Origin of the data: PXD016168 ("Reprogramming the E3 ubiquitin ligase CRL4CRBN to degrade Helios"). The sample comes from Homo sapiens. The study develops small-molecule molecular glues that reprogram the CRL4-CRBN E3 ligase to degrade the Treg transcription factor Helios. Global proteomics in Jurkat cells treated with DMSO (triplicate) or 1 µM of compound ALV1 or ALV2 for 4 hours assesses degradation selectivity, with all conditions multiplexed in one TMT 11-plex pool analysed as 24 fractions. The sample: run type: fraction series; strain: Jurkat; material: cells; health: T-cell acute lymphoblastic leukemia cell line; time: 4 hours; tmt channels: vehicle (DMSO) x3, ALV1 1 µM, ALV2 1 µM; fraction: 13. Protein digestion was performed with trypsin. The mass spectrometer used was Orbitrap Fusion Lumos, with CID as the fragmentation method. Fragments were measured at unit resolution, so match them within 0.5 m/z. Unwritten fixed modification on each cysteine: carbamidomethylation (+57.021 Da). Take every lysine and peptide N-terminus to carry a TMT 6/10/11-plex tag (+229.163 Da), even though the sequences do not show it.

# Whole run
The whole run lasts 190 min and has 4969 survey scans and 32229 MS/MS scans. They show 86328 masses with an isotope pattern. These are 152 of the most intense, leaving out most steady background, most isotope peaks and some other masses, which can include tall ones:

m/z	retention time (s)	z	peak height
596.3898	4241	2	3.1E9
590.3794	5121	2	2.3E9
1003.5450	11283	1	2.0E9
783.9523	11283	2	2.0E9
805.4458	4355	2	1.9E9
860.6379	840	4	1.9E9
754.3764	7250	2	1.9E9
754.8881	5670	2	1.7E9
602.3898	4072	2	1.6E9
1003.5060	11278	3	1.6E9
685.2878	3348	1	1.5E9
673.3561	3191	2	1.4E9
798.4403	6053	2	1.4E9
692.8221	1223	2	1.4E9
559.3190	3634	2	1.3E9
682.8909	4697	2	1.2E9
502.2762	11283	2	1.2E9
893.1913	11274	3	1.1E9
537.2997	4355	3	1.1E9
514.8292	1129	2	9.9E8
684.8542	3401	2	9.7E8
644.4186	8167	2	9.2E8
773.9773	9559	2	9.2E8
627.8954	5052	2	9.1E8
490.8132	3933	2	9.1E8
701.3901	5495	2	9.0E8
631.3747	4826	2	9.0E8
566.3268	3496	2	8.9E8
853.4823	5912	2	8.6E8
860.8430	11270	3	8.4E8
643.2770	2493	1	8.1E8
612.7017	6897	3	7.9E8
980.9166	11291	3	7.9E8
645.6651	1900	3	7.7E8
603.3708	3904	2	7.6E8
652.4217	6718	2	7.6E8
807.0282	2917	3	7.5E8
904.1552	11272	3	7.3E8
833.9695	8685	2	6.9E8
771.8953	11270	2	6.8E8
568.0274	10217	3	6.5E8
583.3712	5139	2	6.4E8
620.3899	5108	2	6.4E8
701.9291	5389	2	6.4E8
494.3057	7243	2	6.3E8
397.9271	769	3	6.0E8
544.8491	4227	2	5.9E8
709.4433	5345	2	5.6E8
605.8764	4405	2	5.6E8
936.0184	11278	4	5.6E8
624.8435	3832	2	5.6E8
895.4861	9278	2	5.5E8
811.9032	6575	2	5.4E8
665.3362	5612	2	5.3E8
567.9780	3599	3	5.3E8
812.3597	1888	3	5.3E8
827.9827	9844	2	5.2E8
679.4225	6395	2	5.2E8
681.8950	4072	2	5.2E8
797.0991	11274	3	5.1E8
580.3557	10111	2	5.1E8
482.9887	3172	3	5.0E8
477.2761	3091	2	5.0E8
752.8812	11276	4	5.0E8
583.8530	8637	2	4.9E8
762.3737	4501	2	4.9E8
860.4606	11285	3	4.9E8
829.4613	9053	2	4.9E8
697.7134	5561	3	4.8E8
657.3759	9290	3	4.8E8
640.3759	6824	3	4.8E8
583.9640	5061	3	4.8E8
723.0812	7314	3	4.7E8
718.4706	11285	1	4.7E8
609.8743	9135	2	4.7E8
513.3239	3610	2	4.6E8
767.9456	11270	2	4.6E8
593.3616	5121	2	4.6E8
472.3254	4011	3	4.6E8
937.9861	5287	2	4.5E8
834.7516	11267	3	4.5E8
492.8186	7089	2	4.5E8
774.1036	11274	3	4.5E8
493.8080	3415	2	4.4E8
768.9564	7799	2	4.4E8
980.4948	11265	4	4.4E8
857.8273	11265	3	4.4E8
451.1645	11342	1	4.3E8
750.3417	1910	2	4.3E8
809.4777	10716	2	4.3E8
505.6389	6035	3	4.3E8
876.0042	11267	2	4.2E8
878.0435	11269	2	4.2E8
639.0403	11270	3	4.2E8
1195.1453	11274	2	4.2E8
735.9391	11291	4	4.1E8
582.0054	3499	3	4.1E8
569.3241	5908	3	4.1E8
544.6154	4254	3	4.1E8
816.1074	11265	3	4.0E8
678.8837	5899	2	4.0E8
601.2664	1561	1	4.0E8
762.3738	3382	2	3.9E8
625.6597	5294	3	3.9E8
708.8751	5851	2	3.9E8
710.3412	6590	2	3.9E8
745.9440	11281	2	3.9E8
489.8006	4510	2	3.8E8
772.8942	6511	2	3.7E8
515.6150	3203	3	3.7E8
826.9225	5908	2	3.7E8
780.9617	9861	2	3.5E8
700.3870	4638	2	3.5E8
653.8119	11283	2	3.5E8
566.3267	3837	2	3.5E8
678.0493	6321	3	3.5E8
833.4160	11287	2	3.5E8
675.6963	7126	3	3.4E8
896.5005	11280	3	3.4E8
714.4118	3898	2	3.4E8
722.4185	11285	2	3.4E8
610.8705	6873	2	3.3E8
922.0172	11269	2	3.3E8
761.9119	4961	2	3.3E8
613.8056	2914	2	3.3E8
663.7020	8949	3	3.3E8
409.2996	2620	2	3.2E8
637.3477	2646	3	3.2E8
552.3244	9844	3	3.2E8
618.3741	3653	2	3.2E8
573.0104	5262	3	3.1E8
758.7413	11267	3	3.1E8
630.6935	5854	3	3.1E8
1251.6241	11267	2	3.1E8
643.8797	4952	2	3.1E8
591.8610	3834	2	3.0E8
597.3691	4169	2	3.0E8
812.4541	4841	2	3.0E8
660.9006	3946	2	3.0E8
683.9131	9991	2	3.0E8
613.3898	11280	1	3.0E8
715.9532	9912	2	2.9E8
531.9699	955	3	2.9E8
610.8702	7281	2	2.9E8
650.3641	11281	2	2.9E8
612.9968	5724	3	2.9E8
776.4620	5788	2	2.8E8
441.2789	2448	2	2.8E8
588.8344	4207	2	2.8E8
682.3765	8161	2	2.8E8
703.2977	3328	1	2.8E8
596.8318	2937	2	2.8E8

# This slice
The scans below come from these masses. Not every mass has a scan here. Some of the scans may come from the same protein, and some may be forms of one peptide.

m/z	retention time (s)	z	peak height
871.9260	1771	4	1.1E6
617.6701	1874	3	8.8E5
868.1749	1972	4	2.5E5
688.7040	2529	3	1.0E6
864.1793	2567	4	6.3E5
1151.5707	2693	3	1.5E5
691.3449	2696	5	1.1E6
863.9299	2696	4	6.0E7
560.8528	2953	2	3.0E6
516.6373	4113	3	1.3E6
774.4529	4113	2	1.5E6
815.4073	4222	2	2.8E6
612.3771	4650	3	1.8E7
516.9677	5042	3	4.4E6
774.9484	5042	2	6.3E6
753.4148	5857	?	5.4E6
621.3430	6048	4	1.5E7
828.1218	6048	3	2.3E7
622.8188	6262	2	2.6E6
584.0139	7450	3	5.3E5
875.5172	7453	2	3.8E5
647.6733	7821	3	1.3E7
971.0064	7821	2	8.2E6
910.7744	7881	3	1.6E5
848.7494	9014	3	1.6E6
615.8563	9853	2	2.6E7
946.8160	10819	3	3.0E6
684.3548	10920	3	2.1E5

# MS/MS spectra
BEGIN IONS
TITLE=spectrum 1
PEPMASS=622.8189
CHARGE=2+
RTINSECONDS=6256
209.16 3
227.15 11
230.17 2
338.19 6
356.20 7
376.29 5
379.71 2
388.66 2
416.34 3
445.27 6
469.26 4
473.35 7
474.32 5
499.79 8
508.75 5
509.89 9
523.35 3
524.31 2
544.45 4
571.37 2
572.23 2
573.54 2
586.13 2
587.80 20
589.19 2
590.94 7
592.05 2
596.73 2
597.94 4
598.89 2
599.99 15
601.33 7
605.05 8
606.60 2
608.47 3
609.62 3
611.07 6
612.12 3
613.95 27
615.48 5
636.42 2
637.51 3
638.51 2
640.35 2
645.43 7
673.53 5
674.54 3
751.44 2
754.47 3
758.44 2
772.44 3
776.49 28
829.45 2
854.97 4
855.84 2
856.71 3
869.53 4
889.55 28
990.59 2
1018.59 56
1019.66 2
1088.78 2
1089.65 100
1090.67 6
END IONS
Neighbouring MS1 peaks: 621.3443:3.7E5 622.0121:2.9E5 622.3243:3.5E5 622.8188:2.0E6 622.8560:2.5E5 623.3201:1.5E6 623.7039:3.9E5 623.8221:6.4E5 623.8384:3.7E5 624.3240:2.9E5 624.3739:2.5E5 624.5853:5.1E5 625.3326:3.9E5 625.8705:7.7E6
Matches:
1. WQTMIEAH (99%)
Protein: Small ribosomal subunit protein eS1 (RPS3A, P61247)
Assigned peaks: {"y2": 227.15, "y3": 356.20, "y4": 469.26, "b1": 416.34, "b2": 544.45, "b3": 645.43, "b4": 776.49, "b5": 889.55, "b6": 1018.59, "b7": 1089.65, "y2-H2O": 209.16, "y3-H2O": 338.19, "b4-H2O": 758.44, "parent-H2O++": 613.95, "b6 iso1": 1019.66, "b7 iso1": 1090.67}

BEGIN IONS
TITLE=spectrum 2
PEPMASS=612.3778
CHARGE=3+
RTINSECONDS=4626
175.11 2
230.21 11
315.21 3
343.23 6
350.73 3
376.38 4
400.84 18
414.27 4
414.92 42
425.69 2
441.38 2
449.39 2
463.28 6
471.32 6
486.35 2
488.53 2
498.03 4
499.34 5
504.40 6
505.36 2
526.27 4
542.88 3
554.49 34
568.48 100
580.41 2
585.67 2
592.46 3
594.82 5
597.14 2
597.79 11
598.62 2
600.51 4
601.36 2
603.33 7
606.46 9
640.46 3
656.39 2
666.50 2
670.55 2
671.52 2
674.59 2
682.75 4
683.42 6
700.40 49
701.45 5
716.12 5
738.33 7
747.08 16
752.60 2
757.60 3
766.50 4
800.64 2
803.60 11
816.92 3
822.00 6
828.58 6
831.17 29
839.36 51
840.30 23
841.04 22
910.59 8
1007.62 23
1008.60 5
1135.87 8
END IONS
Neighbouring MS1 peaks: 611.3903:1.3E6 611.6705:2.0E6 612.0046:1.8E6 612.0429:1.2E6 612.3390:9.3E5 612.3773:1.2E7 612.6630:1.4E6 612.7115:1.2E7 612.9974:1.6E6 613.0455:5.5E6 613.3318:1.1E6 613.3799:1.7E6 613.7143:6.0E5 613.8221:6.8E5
Matches:
1. IQKPPLPPTTER (99%)
Protein: Lymphocyte cytosolic protein 2 (LCP2, Q13094)
Assigned peaks: {"y1": 175.11, "y5": 603.33, "y6": 700.40, "y6++": 350.73, "y8": 910.59, "y9": 1007.62, "y9++": 504.40, "y11++": 747.08, "b1": 343.23, "b2": 471.32, "b3": 828.58, "b3++": 414.92, "b6": 1135.87, "b6++": 568.48, "b9++": 716.12, "b10++": 766.50, "b11++": 831.17, "b10-H2O++": 757.60, "b11-H2O++": 822.00, "a1": 315.21, "parent-H2O+++": 606.46, "y6 iso1": 701.45, "y9 iso1": 1008.60}

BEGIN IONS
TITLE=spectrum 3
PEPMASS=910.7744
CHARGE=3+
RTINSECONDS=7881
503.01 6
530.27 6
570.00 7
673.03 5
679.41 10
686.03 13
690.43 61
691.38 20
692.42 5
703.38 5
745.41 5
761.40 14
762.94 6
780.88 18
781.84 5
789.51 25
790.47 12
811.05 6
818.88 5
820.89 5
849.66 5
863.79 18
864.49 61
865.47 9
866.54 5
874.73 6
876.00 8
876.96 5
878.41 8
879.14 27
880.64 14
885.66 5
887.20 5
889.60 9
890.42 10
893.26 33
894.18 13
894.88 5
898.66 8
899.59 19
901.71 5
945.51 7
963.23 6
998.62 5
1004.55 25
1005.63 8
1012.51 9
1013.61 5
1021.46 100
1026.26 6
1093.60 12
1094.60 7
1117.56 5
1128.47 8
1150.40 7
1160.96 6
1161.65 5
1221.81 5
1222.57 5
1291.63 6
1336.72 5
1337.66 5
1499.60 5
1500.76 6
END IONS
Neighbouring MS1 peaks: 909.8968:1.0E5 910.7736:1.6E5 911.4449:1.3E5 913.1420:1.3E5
Matches:
1. TGGAYGEDLGADYNLSQVCD(-18.01)GK (85%)
Protein: Fatty acid synthase (FASN, P49327)
Assigned peaks: {"y3": 530.27, "y4": 690.43, "y5": 789.51, "y7": 1004.55, "y8": 1117.56, "y14++": 876.00, "b5": 679.41, "b9": 1093.60, "b12": 1336.72, "b13": 1499.60, "b15++": 863.79, "b18++": 1021.46, "y6-H2O": 899.59, "y4 iso1": 691.38, "y5 iso1": 790.47, "y7 iso1": 1005.63, "b9 iso1": 1094.60}

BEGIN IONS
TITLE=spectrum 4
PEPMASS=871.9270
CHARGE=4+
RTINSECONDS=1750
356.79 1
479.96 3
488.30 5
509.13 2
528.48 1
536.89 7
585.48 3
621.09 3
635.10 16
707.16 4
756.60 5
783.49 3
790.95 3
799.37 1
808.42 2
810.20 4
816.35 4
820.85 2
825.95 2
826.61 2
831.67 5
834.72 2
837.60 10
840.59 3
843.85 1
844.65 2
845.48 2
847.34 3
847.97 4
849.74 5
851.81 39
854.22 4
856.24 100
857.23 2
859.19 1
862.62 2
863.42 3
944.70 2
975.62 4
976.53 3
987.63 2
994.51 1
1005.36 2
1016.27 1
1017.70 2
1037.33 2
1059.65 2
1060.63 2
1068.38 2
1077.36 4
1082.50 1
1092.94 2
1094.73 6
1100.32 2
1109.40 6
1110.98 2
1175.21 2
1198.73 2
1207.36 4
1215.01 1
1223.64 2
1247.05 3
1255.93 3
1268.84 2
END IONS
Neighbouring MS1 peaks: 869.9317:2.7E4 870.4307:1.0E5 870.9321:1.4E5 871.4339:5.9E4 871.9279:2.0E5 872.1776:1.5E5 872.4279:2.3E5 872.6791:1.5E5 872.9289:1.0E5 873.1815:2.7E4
Matches: no confident match

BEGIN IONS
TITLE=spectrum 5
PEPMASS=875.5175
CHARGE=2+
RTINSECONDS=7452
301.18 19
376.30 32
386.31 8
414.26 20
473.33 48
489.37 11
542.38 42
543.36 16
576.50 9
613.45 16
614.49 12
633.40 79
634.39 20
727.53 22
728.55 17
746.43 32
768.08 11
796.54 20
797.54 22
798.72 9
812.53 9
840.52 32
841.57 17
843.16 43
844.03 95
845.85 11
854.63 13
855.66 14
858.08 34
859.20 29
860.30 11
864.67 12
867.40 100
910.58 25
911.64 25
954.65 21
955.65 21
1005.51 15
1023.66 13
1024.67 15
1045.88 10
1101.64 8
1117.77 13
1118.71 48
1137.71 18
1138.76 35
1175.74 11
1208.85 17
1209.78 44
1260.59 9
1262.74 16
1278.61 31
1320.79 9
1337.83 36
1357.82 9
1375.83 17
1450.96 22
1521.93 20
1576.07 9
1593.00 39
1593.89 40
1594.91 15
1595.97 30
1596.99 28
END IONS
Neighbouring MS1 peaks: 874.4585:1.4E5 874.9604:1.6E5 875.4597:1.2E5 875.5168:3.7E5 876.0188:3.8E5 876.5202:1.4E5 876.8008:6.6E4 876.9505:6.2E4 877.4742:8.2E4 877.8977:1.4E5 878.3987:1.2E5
Matches:
1. ALQANLNYGSLK (99%)
Protein: DENN domain-containing protein 4C (DENND4C, Q5VZ89)
Assigned peaks: {"y1": 376.30, "y2": 489.37, "y3": 576.50, "y4": 633.40, "y5": 796.54, "y6": 910.58, "y7": 1023.66, "y8": 1137.71, "y9": 1208.85, "b1": 301.18, "b2": 414.26, "b3": 542.38, "b4": 613.45, "b5": 727.53, "b6": 840.52, "b7": 954.65, "b8": 1117.77, "b11-NH3": 1357.82, "a2": 386.31, "a6": 812.53, "parent-NH3++": 867.40, "b3 iso1": 543.36, "y4 iso1": 634.39, "b6 iso1": 841.57}

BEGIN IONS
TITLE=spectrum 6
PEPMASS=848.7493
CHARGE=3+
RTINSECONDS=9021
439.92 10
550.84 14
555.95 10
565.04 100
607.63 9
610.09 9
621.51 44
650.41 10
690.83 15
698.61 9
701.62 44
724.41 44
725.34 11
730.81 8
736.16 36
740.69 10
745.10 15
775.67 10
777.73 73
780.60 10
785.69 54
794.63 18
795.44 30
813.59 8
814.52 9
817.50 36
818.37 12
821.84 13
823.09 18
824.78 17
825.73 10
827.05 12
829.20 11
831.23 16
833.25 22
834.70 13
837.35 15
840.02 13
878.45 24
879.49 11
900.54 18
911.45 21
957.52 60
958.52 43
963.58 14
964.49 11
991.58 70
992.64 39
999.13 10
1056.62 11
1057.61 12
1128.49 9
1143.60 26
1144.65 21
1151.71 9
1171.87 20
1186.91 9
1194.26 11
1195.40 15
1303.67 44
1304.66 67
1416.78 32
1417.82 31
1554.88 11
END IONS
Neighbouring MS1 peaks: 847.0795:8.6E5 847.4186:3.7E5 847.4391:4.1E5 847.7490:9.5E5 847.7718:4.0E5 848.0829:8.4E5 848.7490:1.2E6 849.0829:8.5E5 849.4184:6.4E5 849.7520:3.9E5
Matches:
1. GYCNPGIHLCSVGSYTINFR (99%)
Protein: Zinc finger CCCH-type antiviral protein 1 (ZC3HAV1, Q7Z2W4)
Assigned peaks: {"y5": 650.41, "y6": 813.59, "y7": 900.54, "y8": 957.52, "y9": 1056.62, "y10": 1143.60, "y11": 1303.67, "y12": 1416.78, "y13++": 777.73, "y16++": 911.45, "b4": 724.41, "b6": 878.45, "b7": 991.58, "b8": 1128.49, "b8++": 565.04, "b9++": 621.51, "b10++": 701.62, "b11++": 745.10, "b12++": 794.63, "b13++": 823.09, "y6-H2O": 795.44, "b11-H2O++": 736.16, "a7": 963.58, "b4 iso1": 725.34, "b6 iso1": 879.49, "y8 iso1": 958.52, "b7 iso1": 992.64, "y10 iso1": 1144.65, "y12 iso1": 1417.82}

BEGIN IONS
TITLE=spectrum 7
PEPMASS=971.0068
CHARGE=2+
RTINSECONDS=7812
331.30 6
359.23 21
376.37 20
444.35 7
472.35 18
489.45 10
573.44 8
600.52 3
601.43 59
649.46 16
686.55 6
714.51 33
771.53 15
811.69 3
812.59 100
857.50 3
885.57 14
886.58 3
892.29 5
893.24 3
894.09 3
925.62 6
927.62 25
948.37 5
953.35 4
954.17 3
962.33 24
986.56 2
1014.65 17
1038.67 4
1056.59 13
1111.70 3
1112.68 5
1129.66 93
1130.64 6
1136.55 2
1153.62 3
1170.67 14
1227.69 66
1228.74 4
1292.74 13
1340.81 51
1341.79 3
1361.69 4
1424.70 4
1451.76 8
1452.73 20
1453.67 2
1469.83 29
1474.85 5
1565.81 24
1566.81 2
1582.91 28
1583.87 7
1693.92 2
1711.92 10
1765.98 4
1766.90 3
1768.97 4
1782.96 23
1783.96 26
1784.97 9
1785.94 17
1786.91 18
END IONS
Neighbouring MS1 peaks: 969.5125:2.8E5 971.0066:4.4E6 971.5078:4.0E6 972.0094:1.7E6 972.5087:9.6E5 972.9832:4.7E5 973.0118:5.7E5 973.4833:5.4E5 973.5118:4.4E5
Matches:
1. EIELGNEDYCIK (99%)
Protein: Mitotic checkpoint serine/threonine-protein kinase BUB1 beta (BUB1B, O60566)
Assigned peaks: {"y1": 376.37, "y2": 489.45, "y3": 649.46, "y4": 812.59, "y5": 927.62, "y6": 1056.59, "y7": 1170.67, "y8": 1227.69, "y9": 1340.81, "y10": 1469.83, "y11": 1582.91, "b1": 359.23, "b2": 472.35, "b3": 601.43, "b4": 714.51, "b5": 771.53, "b6": 885.57, "b7": 1014.65, "b8": 1129.66, "b9": 1292.74, "b10": 1452.73, "b11": 1565.81, "y6-H2O": 1038.67, "y7-NH3": 1153.62, "y10-H2O": 1451.76, "b8-H2O": 1111.70, "b8-NH3": 1112.68, "a1": 331.30, "a2": 444.35, "a3": 573.44, "a4": 686.55, "a6": 857.50, "a7": 986.56, "a10": 1424.70, "parent-H2O++": 962.33, "b6 iso1": 886.58, "b8 iso1": 1130.64, "y8 iso1": 1228.74, "y9 iso1": 1341.79, "b10 iso1": 1453.67, "b11 iso1": 1566.81, "y11 iso1": 1583.87}

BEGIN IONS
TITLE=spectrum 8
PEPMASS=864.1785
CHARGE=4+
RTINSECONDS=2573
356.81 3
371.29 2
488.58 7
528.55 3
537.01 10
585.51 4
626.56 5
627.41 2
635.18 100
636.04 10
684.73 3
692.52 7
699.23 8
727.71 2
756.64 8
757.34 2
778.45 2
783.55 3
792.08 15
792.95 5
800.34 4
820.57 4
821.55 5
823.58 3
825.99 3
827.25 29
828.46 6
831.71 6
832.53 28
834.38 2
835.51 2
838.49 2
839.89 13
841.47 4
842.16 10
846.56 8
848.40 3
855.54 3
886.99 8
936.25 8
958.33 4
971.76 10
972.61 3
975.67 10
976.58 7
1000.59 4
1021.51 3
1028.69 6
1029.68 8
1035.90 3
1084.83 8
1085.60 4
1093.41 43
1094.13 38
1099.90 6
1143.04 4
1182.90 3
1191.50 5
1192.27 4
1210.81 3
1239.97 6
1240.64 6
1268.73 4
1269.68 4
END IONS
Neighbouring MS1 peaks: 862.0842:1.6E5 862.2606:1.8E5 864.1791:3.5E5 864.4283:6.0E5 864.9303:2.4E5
Matches:
1. RPQYSNPPVQGEVMEGADN(+0.98)QGAGEQGRPVR (35%)
2. RPQYSNPPVQGEVMEGADNQ(+0.98)GAGEQGRPVR (25%)
3. RPQYSNPPVQGEVMEGADNQGAGEQ(+0.98)GRPVR (20%)
4. RPQYSNPPVQ(+0.98)GEVMEGADNQGAGEQGRPVR (5%)
The fragments leave the site open.
Protein: Y-box-binding protein 1 (YBX1, P67809)
Assigned peaks (first sequence): {"y3": 371.29, "y17++": 886.99, "y18++": 936.25, "y20++": 1029.68, "y22++": 1143.04, "y24+++": 827.25, "b6": 975.67, "b7++": 537.01, "b9": 1268.73, "b12++": 792.08, "b15++": 971.76, "b13-H2O++": 832.53, "b9++ or y12++": 635.18, "y21++ or b18++": 1093.41, "b6 iso1": 976.58}

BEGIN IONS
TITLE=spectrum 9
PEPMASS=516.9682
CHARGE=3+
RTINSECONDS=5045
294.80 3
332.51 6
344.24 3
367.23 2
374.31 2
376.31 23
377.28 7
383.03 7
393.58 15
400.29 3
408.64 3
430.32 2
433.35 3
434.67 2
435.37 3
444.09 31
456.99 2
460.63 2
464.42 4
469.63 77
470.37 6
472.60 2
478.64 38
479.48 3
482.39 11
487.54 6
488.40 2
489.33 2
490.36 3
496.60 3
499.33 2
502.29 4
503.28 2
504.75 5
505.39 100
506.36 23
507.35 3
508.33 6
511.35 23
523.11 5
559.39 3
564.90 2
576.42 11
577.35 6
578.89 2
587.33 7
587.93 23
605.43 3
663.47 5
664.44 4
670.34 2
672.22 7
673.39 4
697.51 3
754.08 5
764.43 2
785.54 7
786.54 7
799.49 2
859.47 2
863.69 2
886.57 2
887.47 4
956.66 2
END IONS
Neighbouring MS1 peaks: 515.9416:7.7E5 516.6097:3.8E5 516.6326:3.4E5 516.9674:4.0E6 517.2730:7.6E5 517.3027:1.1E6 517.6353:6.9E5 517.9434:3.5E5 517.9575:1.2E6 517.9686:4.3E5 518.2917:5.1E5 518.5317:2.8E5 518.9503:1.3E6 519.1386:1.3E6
Matches:
1. EAELLTSAEK (99%)
Protein: Mitotic checkpoint serine/threonine-protein kinase BUB1 beta (BUB1B, O60566)
Assigned peaks: {"y1": 376.31, "y2": 505.39, "y3": 576.42, "y4": 663.47, "y5": 764.43, "b2": 430.32, "b5": 785.54, "b5++": 393.58, "b6": 886.57, "b6++": 444.09, "b7-H2O++": 478.64, "parent-H2O+++": 511.35, "y1 iso1": 377.28, "y2 iso1": 506.36}

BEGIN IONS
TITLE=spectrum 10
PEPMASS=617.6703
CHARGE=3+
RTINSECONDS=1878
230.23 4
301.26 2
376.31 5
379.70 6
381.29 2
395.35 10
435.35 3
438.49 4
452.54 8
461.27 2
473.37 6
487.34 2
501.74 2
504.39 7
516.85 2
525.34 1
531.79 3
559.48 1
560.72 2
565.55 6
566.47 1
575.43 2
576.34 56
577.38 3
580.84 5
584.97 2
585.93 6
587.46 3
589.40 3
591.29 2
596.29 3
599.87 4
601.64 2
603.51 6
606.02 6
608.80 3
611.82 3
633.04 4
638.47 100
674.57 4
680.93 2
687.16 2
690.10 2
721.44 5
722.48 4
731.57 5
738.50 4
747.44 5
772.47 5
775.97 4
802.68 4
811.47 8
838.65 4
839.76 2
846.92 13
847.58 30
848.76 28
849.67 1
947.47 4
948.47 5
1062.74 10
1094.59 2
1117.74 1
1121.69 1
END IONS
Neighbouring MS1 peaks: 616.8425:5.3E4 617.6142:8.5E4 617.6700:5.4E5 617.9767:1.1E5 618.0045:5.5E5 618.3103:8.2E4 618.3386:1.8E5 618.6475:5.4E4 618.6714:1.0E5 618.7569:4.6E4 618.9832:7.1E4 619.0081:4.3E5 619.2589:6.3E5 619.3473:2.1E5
Matches:
1. ACDGRPYAGAVQK (99%)
Protein: Winged helix repair factor 1 (WHR1, P49842)
Assigned peaks: {"y1": 376.31, "y2": 504.39, "y3": 603.51, "y5": 731.57, "y6": 802.68, "y8": 1062.74, "y8++": 531.79, "y10++": 638.47, "y12++": 775.97, "b1": 301.26, "b2": 461.27, "b3": 576.34, "b5++": 395.35, "b9++": 589.40, "b12++": 738.50, "b5-NH3": 772.47, "b3 iso1": 577.38}

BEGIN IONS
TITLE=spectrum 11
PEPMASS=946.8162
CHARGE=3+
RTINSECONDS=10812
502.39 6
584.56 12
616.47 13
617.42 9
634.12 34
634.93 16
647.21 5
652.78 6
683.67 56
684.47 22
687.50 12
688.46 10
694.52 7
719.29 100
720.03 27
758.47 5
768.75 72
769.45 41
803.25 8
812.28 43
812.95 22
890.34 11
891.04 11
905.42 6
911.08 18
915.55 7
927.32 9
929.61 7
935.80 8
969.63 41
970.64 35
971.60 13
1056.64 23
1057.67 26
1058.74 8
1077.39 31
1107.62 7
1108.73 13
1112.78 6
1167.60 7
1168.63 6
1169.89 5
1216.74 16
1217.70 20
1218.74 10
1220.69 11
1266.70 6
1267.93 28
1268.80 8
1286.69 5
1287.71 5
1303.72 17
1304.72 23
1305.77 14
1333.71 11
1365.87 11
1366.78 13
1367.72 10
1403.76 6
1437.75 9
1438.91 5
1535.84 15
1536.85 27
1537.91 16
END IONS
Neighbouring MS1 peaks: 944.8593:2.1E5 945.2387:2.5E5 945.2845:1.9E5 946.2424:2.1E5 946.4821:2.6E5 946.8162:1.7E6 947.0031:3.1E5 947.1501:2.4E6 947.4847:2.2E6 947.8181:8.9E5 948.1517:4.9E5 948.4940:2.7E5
Matches:
1. GMYLTQEDVVAVSCSPNAANTILR (99%)
Protein: REST corepressor 3 (RCOR3, Q9P2K3)
Assigned peaks: {"y4": 502.39, "y5": 616.47, "y6": 687.50, "y7": 758.47, "y9": 969.63, "y10": 1056.64, "y11": 1216.74, "y12": 1303.72, "b4": 694.52, "b8": 1167.60, "b8++": 584.56, "b9": 1266.70, "b9++": 634.12, "b10": 1365.87, "b10++": 683.67, "b12": 1535.84, "b12++": 768.75, "b13++": 812.28, "b15++": 935.80, "y12-NH3": 1286.69, "b8 iso1": 1168.63}

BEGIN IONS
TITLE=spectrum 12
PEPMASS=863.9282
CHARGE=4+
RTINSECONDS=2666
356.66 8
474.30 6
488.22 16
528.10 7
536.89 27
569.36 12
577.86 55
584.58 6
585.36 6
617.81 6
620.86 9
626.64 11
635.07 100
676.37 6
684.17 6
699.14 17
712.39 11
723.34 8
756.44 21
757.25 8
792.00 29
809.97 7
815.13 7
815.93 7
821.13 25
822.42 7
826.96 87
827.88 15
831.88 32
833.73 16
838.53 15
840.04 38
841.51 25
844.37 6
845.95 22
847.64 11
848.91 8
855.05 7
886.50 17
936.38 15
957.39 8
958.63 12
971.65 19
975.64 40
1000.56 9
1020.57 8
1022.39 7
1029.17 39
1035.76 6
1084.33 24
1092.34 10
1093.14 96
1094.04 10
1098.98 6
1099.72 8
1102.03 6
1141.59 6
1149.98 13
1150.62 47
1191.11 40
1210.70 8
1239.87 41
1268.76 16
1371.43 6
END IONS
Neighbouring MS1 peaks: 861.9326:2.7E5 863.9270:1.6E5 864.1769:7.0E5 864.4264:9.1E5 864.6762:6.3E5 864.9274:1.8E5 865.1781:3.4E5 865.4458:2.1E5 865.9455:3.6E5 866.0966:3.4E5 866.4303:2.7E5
Matches:
1. RPQYSNPPVQGEVMEGADNQGAGEQGRPVR (99%)
Protein: Y-box-binding protein 1 (YBX1, P67809)
Assigned peaks: {"y5": 584.58, "y6": 712.39, "y7": 841.51, "y11++": 577.86, "y16++": 821.13, "y17++": 886.50, "y18++": 936.38, "y20++": 1029.17, "y23++": 1191.11, "y24++": 1239.87, "y24+++": 826.96, "b6": 975.64, "b6++": 488.22, "b7++": 536.89, "b10++": 699.14, "b12++": 792.00, "b15++": 971.65, "b17++": 1035.76, "b19++": 1149.98, "b24++": 1371.43, "b6-NH3": 958.63, "b9++ or y12++": 635.07, "y15++ or b4-H2O": 756.44, "b18-H2O++ or y21-H2O++": 1084.33, "y21++ or b18++": 1093.14, "y12 or b9": 1268.76}

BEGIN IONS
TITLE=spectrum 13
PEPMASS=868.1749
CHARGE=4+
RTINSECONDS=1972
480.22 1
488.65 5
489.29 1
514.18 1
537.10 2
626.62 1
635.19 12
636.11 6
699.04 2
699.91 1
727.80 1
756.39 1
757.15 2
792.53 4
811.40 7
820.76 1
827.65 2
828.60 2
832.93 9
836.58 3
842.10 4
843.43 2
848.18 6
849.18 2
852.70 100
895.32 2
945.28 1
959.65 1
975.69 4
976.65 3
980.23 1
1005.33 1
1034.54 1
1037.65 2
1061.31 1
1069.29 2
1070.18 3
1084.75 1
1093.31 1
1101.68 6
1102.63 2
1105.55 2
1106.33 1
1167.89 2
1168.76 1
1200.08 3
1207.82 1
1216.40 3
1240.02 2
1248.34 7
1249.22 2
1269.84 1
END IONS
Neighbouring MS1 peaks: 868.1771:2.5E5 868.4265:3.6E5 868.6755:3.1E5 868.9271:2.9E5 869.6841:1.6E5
Matches:
1. RPQYSN(+0.98)PPVQGEVM(+15.99)EGADNQGAGEQGRPVR (65%)
2. RPQ(+0.98)YSNPPVQGEVM(+15.99)EGADNQGAGEQGRPVR (10%)
The fragments leave the site open.
Protein: Y-box-binding protein 1 (YBX1, P67809), if the peptide is right
Assigned peaks (first sequence): {"b12++": 792.53, "b13++": 842.10, "b5-H2O": 843.43, "b13-H2O++": 832.93, "y12++ or b9++": 635.19}

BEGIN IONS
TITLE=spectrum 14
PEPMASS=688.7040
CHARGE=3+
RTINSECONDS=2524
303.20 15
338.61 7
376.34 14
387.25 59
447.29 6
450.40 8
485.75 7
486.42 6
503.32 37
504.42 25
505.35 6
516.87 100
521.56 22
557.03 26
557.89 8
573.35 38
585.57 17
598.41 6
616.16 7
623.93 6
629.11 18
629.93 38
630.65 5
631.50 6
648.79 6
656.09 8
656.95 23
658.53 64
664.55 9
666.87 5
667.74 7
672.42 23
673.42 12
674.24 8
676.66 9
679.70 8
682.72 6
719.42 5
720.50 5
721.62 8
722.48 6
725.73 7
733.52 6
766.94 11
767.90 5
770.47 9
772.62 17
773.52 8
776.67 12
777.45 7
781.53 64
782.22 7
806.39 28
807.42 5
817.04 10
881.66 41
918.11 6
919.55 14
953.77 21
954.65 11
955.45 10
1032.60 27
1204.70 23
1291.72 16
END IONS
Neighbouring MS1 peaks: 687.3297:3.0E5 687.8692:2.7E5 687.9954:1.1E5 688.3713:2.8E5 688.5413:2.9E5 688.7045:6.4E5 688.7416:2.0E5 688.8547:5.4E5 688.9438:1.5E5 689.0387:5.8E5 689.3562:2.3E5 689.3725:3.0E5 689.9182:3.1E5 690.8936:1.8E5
Matches:
1. KADGSDLISTDAEQR (99%)
Protein: PEX5-related protein (PEX5L, Q8IYB4)
Assigned peaks: {"y2": 303.20, "y4": 503.32, "y6": 719.42, "y7": 806.39, "y8": 919.55, "y12": 1291.72, "b2": 658.53, "b3++": 387.25, "b7++": 573.35, "b8++": 629.93, "b11++": 781.53, "b12++": 817.04, "b13++": 881.66, "b9-H2O++": 664.55, "b11-H2O++": 772.62, "y9++ or b6++": 516.87, "y9 or b6": 1032.60, "y7 iso1": 807.42}

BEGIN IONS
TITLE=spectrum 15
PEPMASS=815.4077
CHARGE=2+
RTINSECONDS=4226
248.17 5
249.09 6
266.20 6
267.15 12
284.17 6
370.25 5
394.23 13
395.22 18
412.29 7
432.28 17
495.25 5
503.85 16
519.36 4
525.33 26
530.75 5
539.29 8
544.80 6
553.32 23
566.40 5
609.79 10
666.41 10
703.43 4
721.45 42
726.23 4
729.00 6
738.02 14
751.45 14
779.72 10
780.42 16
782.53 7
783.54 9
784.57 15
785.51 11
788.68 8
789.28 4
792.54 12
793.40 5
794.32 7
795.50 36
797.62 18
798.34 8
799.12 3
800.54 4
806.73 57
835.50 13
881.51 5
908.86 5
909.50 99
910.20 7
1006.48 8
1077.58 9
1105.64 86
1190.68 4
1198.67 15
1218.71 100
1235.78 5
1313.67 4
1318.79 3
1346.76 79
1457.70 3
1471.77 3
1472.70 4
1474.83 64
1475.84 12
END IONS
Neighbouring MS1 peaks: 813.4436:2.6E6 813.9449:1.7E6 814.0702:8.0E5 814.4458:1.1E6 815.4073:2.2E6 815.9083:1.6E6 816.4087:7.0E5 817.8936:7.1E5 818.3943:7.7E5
Matches:
1. SDSFENPVLQQH (99%)
Protein: X-ray repair cross-complementing protein 6 (XRCC6, P12956)
Assigned peaks: {"y2": 284.17, "y3": 412.29, "y4": 525.33, "y6": 721.45, "y7": 835.50, "y10": 1198.67, "y11": 1313.67, "b2": 432.28, "b3": 519.36, "b4": 666.41, "b5": 795.50, "b6": 909.50, "b7": 1006.48, "b8": 1105.64, "b9": 1218.71, "b10": 1346.76, "b11": 1474.83, "y2-H2O": 266.20, "y2-NH3": 267.15, "y3-H2O": 394.23, "y3-NH3": 395.22, "y6-H2O": 703.43, "b11-NH3": 1457.70, "a6": 881.51, "a8": 1077.58, "a9": 1190.68, "a10": 1318.79, "parent-H2O++": 806.73, "b11 iso1": 1475.84}

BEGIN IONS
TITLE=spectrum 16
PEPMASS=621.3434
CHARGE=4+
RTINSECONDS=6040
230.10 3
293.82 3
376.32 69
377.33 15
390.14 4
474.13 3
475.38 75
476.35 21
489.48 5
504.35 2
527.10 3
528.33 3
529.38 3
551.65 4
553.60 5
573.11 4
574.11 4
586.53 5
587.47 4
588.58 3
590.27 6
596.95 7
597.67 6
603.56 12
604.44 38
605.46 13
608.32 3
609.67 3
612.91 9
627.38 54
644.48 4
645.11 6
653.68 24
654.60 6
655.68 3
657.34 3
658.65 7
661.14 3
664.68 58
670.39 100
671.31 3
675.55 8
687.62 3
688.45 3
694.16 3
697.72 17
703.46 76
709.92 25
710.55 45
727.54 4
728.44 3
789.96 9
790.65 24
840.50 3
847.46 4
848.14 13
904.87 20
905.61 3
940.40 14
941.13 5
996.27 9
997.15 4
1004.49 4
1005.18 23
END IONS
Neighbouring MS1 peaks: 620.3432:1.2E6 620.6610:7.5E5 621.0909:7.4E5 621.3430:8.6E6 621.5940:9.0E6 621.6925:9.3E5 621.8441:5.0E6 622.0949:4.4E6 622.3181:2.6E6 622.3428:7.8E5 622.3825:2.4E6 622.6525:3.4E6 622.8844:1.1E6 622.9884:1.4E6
Matches:
1. VAAGAQIHQSLLCDNAEVK (99%)
Protein: Translation initiation factor eIF2B subunit epsilon (EIF2B5, Q13144)
Assigned peaks: {"y1": 376.32, "y2": 475.38, "y3": 604.44, "y4": 675.55, "b6": 727.54, "b7": 840.50, "b10++": 596.95, "b11++": 653.68, "b12++": 709.92, "b13++": 789.96, "b15++": 904.87, "b16++": 940.40, "y1 iso1": 377.33, "y2 iso1": 476.35, "y3 iso1": 605.46}

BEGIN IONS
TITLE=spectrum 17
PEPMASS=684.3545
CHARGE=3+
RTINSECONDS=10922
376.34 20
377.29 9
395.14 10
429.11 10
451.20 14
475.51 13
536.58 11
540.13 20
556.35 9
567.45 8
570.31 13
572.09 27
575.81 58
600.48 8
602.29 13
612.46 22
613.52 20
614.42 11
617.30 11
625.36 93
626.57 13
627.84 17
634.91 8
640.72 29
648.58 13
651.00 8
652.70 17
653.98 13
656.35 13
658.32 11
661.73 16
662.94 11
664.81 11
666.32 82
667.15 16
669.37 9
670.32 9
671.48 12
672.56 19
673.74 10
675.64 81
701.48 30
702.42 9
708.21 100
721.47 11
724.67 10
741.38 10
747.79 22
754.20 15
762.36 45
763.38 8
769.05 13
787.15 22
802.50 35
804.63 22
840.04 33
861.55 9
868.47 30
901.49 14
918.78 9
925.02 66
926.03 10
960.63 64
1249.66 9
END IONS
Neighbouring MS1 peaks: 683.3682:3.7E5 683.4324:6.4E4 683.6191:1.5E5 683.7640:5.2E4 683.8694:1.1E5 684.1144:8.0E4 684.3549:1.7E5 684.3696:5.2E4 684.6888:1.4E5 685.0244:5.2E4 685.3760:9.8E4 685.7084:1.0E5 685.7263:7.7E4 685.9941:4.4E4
Matches:
1. TNLYQDDAVTGEAAGLAL (60%)
Protein: 26S proteasome non-ATPase regulatory subunit 1 (PSMD1, Q99460), if the peptide is right
Assigned peaks: {"y8": 701.48, "y9": 802.50, "y10": 901.49, "b4": 721.47, "b8++": 575.81, "b9": 1249.66, "b9++": 625.36, "b10++": 675.64, "b12++": 769.05, "b13++": 804.63, "b14++": 840.04, "b15++": 868.47, "b16++": 925.02, "b17++": 960.63, "y8 iso1": 702.42}

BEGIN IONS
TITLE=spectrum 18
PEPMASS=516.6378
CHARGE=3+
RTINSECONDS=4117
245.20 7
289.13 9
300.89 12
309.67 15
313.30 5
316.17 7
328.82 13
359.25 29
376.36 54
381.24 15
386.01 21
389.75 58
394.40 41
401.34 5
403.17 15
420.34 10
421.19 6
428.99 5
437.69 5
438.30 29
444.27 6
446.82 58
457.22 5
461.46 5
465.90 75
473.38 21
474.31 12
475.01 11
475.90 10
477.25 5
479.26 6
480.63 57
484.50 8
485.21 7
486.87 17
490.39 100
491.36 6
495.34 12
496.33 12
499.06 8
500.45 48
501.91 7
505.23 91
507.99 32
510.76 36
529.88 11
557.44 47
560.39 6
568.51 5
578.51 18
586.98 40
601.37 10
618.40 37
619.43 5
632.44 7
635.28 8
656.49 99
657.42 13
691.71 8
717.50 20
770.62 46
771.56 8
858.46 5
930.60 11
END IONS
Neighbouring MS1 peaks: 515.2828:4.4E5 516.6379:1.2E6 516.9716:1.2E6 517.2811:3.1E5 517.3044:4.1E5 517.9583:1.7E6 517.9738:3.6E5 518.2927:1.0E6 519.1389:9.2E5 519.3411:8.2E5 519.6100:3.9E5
Matches:
1. TLLVNCQNK (99%)
Protein: TBC1 domain family member 15 (TBC1D15, Q8TC07)
Assigned peaks: {"y1": 376.36, "y2": 490.39, "y3": 618.40, "y4++": 389.75, "y5++": 446.82, "b2": 444.27, "b3": 557.44, "b4": 656.49, "b4++": 328.82, "b5": 770.62, "b5++": 386.01, "b6": 930.60, "b6++": 465.90, "b7++": 529.88, "b8++": 586.98, "y2-NH3": 473.38, "y3-NH3": 601.37, "parent-H2O+++": 510.76, "y2 iso1": 491.36, "y3 iso1": 619.43, "b4 iso1": 657.42, "b5 iso1": 771.56}

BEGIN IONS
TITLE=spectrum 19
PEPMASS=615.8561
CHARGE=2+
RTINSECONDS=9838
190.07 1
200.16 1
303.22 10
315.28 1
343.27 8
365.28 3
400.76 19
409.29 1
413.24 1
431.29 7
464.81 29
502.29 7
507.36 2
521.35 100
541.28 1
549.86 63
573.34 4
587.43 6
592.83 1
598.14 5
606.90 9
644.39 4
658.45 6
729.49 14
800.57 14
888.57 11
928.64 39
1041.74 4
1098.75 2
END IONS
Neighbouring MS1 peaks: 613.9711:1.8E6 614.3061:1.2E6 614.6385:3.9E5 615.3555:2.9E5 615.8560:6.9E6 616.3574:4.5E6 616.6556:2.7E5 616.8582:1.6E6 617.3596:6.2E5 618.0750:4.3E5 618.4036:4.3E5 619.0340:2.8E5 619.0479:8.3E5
Matches:
1. LPFAAAQIGN (99%)
Protein: Glycine--tRNA ligase (GARS1, P41250)
Assigned peaks: {"y2": 190.07, "y3": 303.22, "y4": 431.29, "y5": 502.29, "y6": 573.34, "y7": 644.39, "y9": 888.57, "b1": 343.27, "b3": 587.43, "b4": 658.45, "b5": 729.49, "b6": 800.57, "b7": 928.64, "b8": 1041.74, "b9": 1098.75, "y4-H2O": 413.24, "a1": 315.28, "parent-H2O++": 606.90}

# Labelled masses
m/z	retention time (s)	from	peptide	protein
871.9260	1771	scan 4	unknown	-
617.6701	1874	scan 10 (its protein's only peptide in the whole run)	ACDGRPYAGAVQK	WHR1 (rests on one peptide)
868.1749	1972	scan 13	RPQYSN(+0.98)PPVQGEVM(+15.99)EGADNQGAGEQGRPVR (uncertain)	YBX1, if the peptide is right
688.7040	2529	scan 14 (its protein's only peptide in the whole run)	KADGSDLISTDAEQR	PEX5L (rests on one peptide)
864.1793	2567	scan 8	RPQYSNPPVQGEVMEGADN(+0.98)QGAGEQGRPVR (site uncertain)	YBX1
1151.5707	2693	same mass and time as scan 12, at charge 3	RPQYSNPPVQGEVMEGADNQGAGEQGRPVR	YBX1
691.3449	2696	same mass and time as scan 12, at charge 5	RPQYSNPPVQGEVMEGADNQGAGEQGRPVR	YBX1
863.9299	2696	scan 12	RPQYSNPPVQGEVMEGADNQGAGEQGRPVR	YBX1
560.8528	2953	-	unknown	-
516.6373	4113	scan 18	TLLVNCQNK	TBC1D15
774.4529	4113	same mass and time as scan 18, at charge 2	TLLVNCQNK	TBC1D15
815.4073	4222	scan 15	SDSFENPVLQQH	XRCC6
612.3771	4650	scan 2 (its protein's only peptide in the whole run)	IQKPPLPPTTER	LCP2 (rests on one peptide)
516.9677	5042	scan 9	EAELLTSAEK	BUB1B
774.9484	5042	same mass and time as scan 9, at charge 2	EAELLTSAEK	BUB1B
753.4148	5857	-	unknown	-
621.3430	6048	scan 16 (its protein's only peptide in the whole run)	VAAGAQIHQSLLCDNAEVK	EIF2B5 (rests on one peptide)
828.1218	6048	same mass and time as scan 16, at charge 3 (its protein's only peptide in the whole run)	VAAGAQIHQSLLCDNAEVK	EIF2B5 (rests on one peptide)
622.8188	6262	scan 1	WQTMIEAH	RPS3A
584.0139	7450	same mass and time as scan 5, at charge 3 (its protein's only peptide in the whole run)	ALQANLNYGSLK	DENND4C (rests on one peptide)
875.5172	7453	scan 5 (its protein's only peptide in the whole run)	ALQANLNYGSLK	DENND4C (rests on one peptide)
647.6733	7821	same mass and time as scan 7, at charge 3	EIELGNEDYCIK	BUB1B
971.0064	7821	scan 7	EIELGNEDYCIK	BUB1B
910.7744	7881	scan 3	TGGAYGEDLGADYNLSQVCD(-18.01)GK	FASN
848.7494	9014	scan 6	GYCNPGIHLCSVGSYTINFR	ZC3HAV1
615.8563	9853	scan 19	LPFAAAQIGN	GARS1
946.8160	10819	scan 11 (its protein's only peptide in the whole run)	GMYLTQEDVVAVSCSPNAANTILR	RCOR3 (rests on one peptide)
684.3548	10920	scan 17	TNLYQDDAVTGEAAGLAL (uncertain)	PSMD1, if the peptide is right

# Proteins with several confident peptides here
- Scans 7 and 9: 2 peptides of Mitotic checkpoint serine/threonine-protein kinase BUB1 beta (BUB1B, O60566). These scans cover residues 429-438 and 758-769 of its 1050 residues.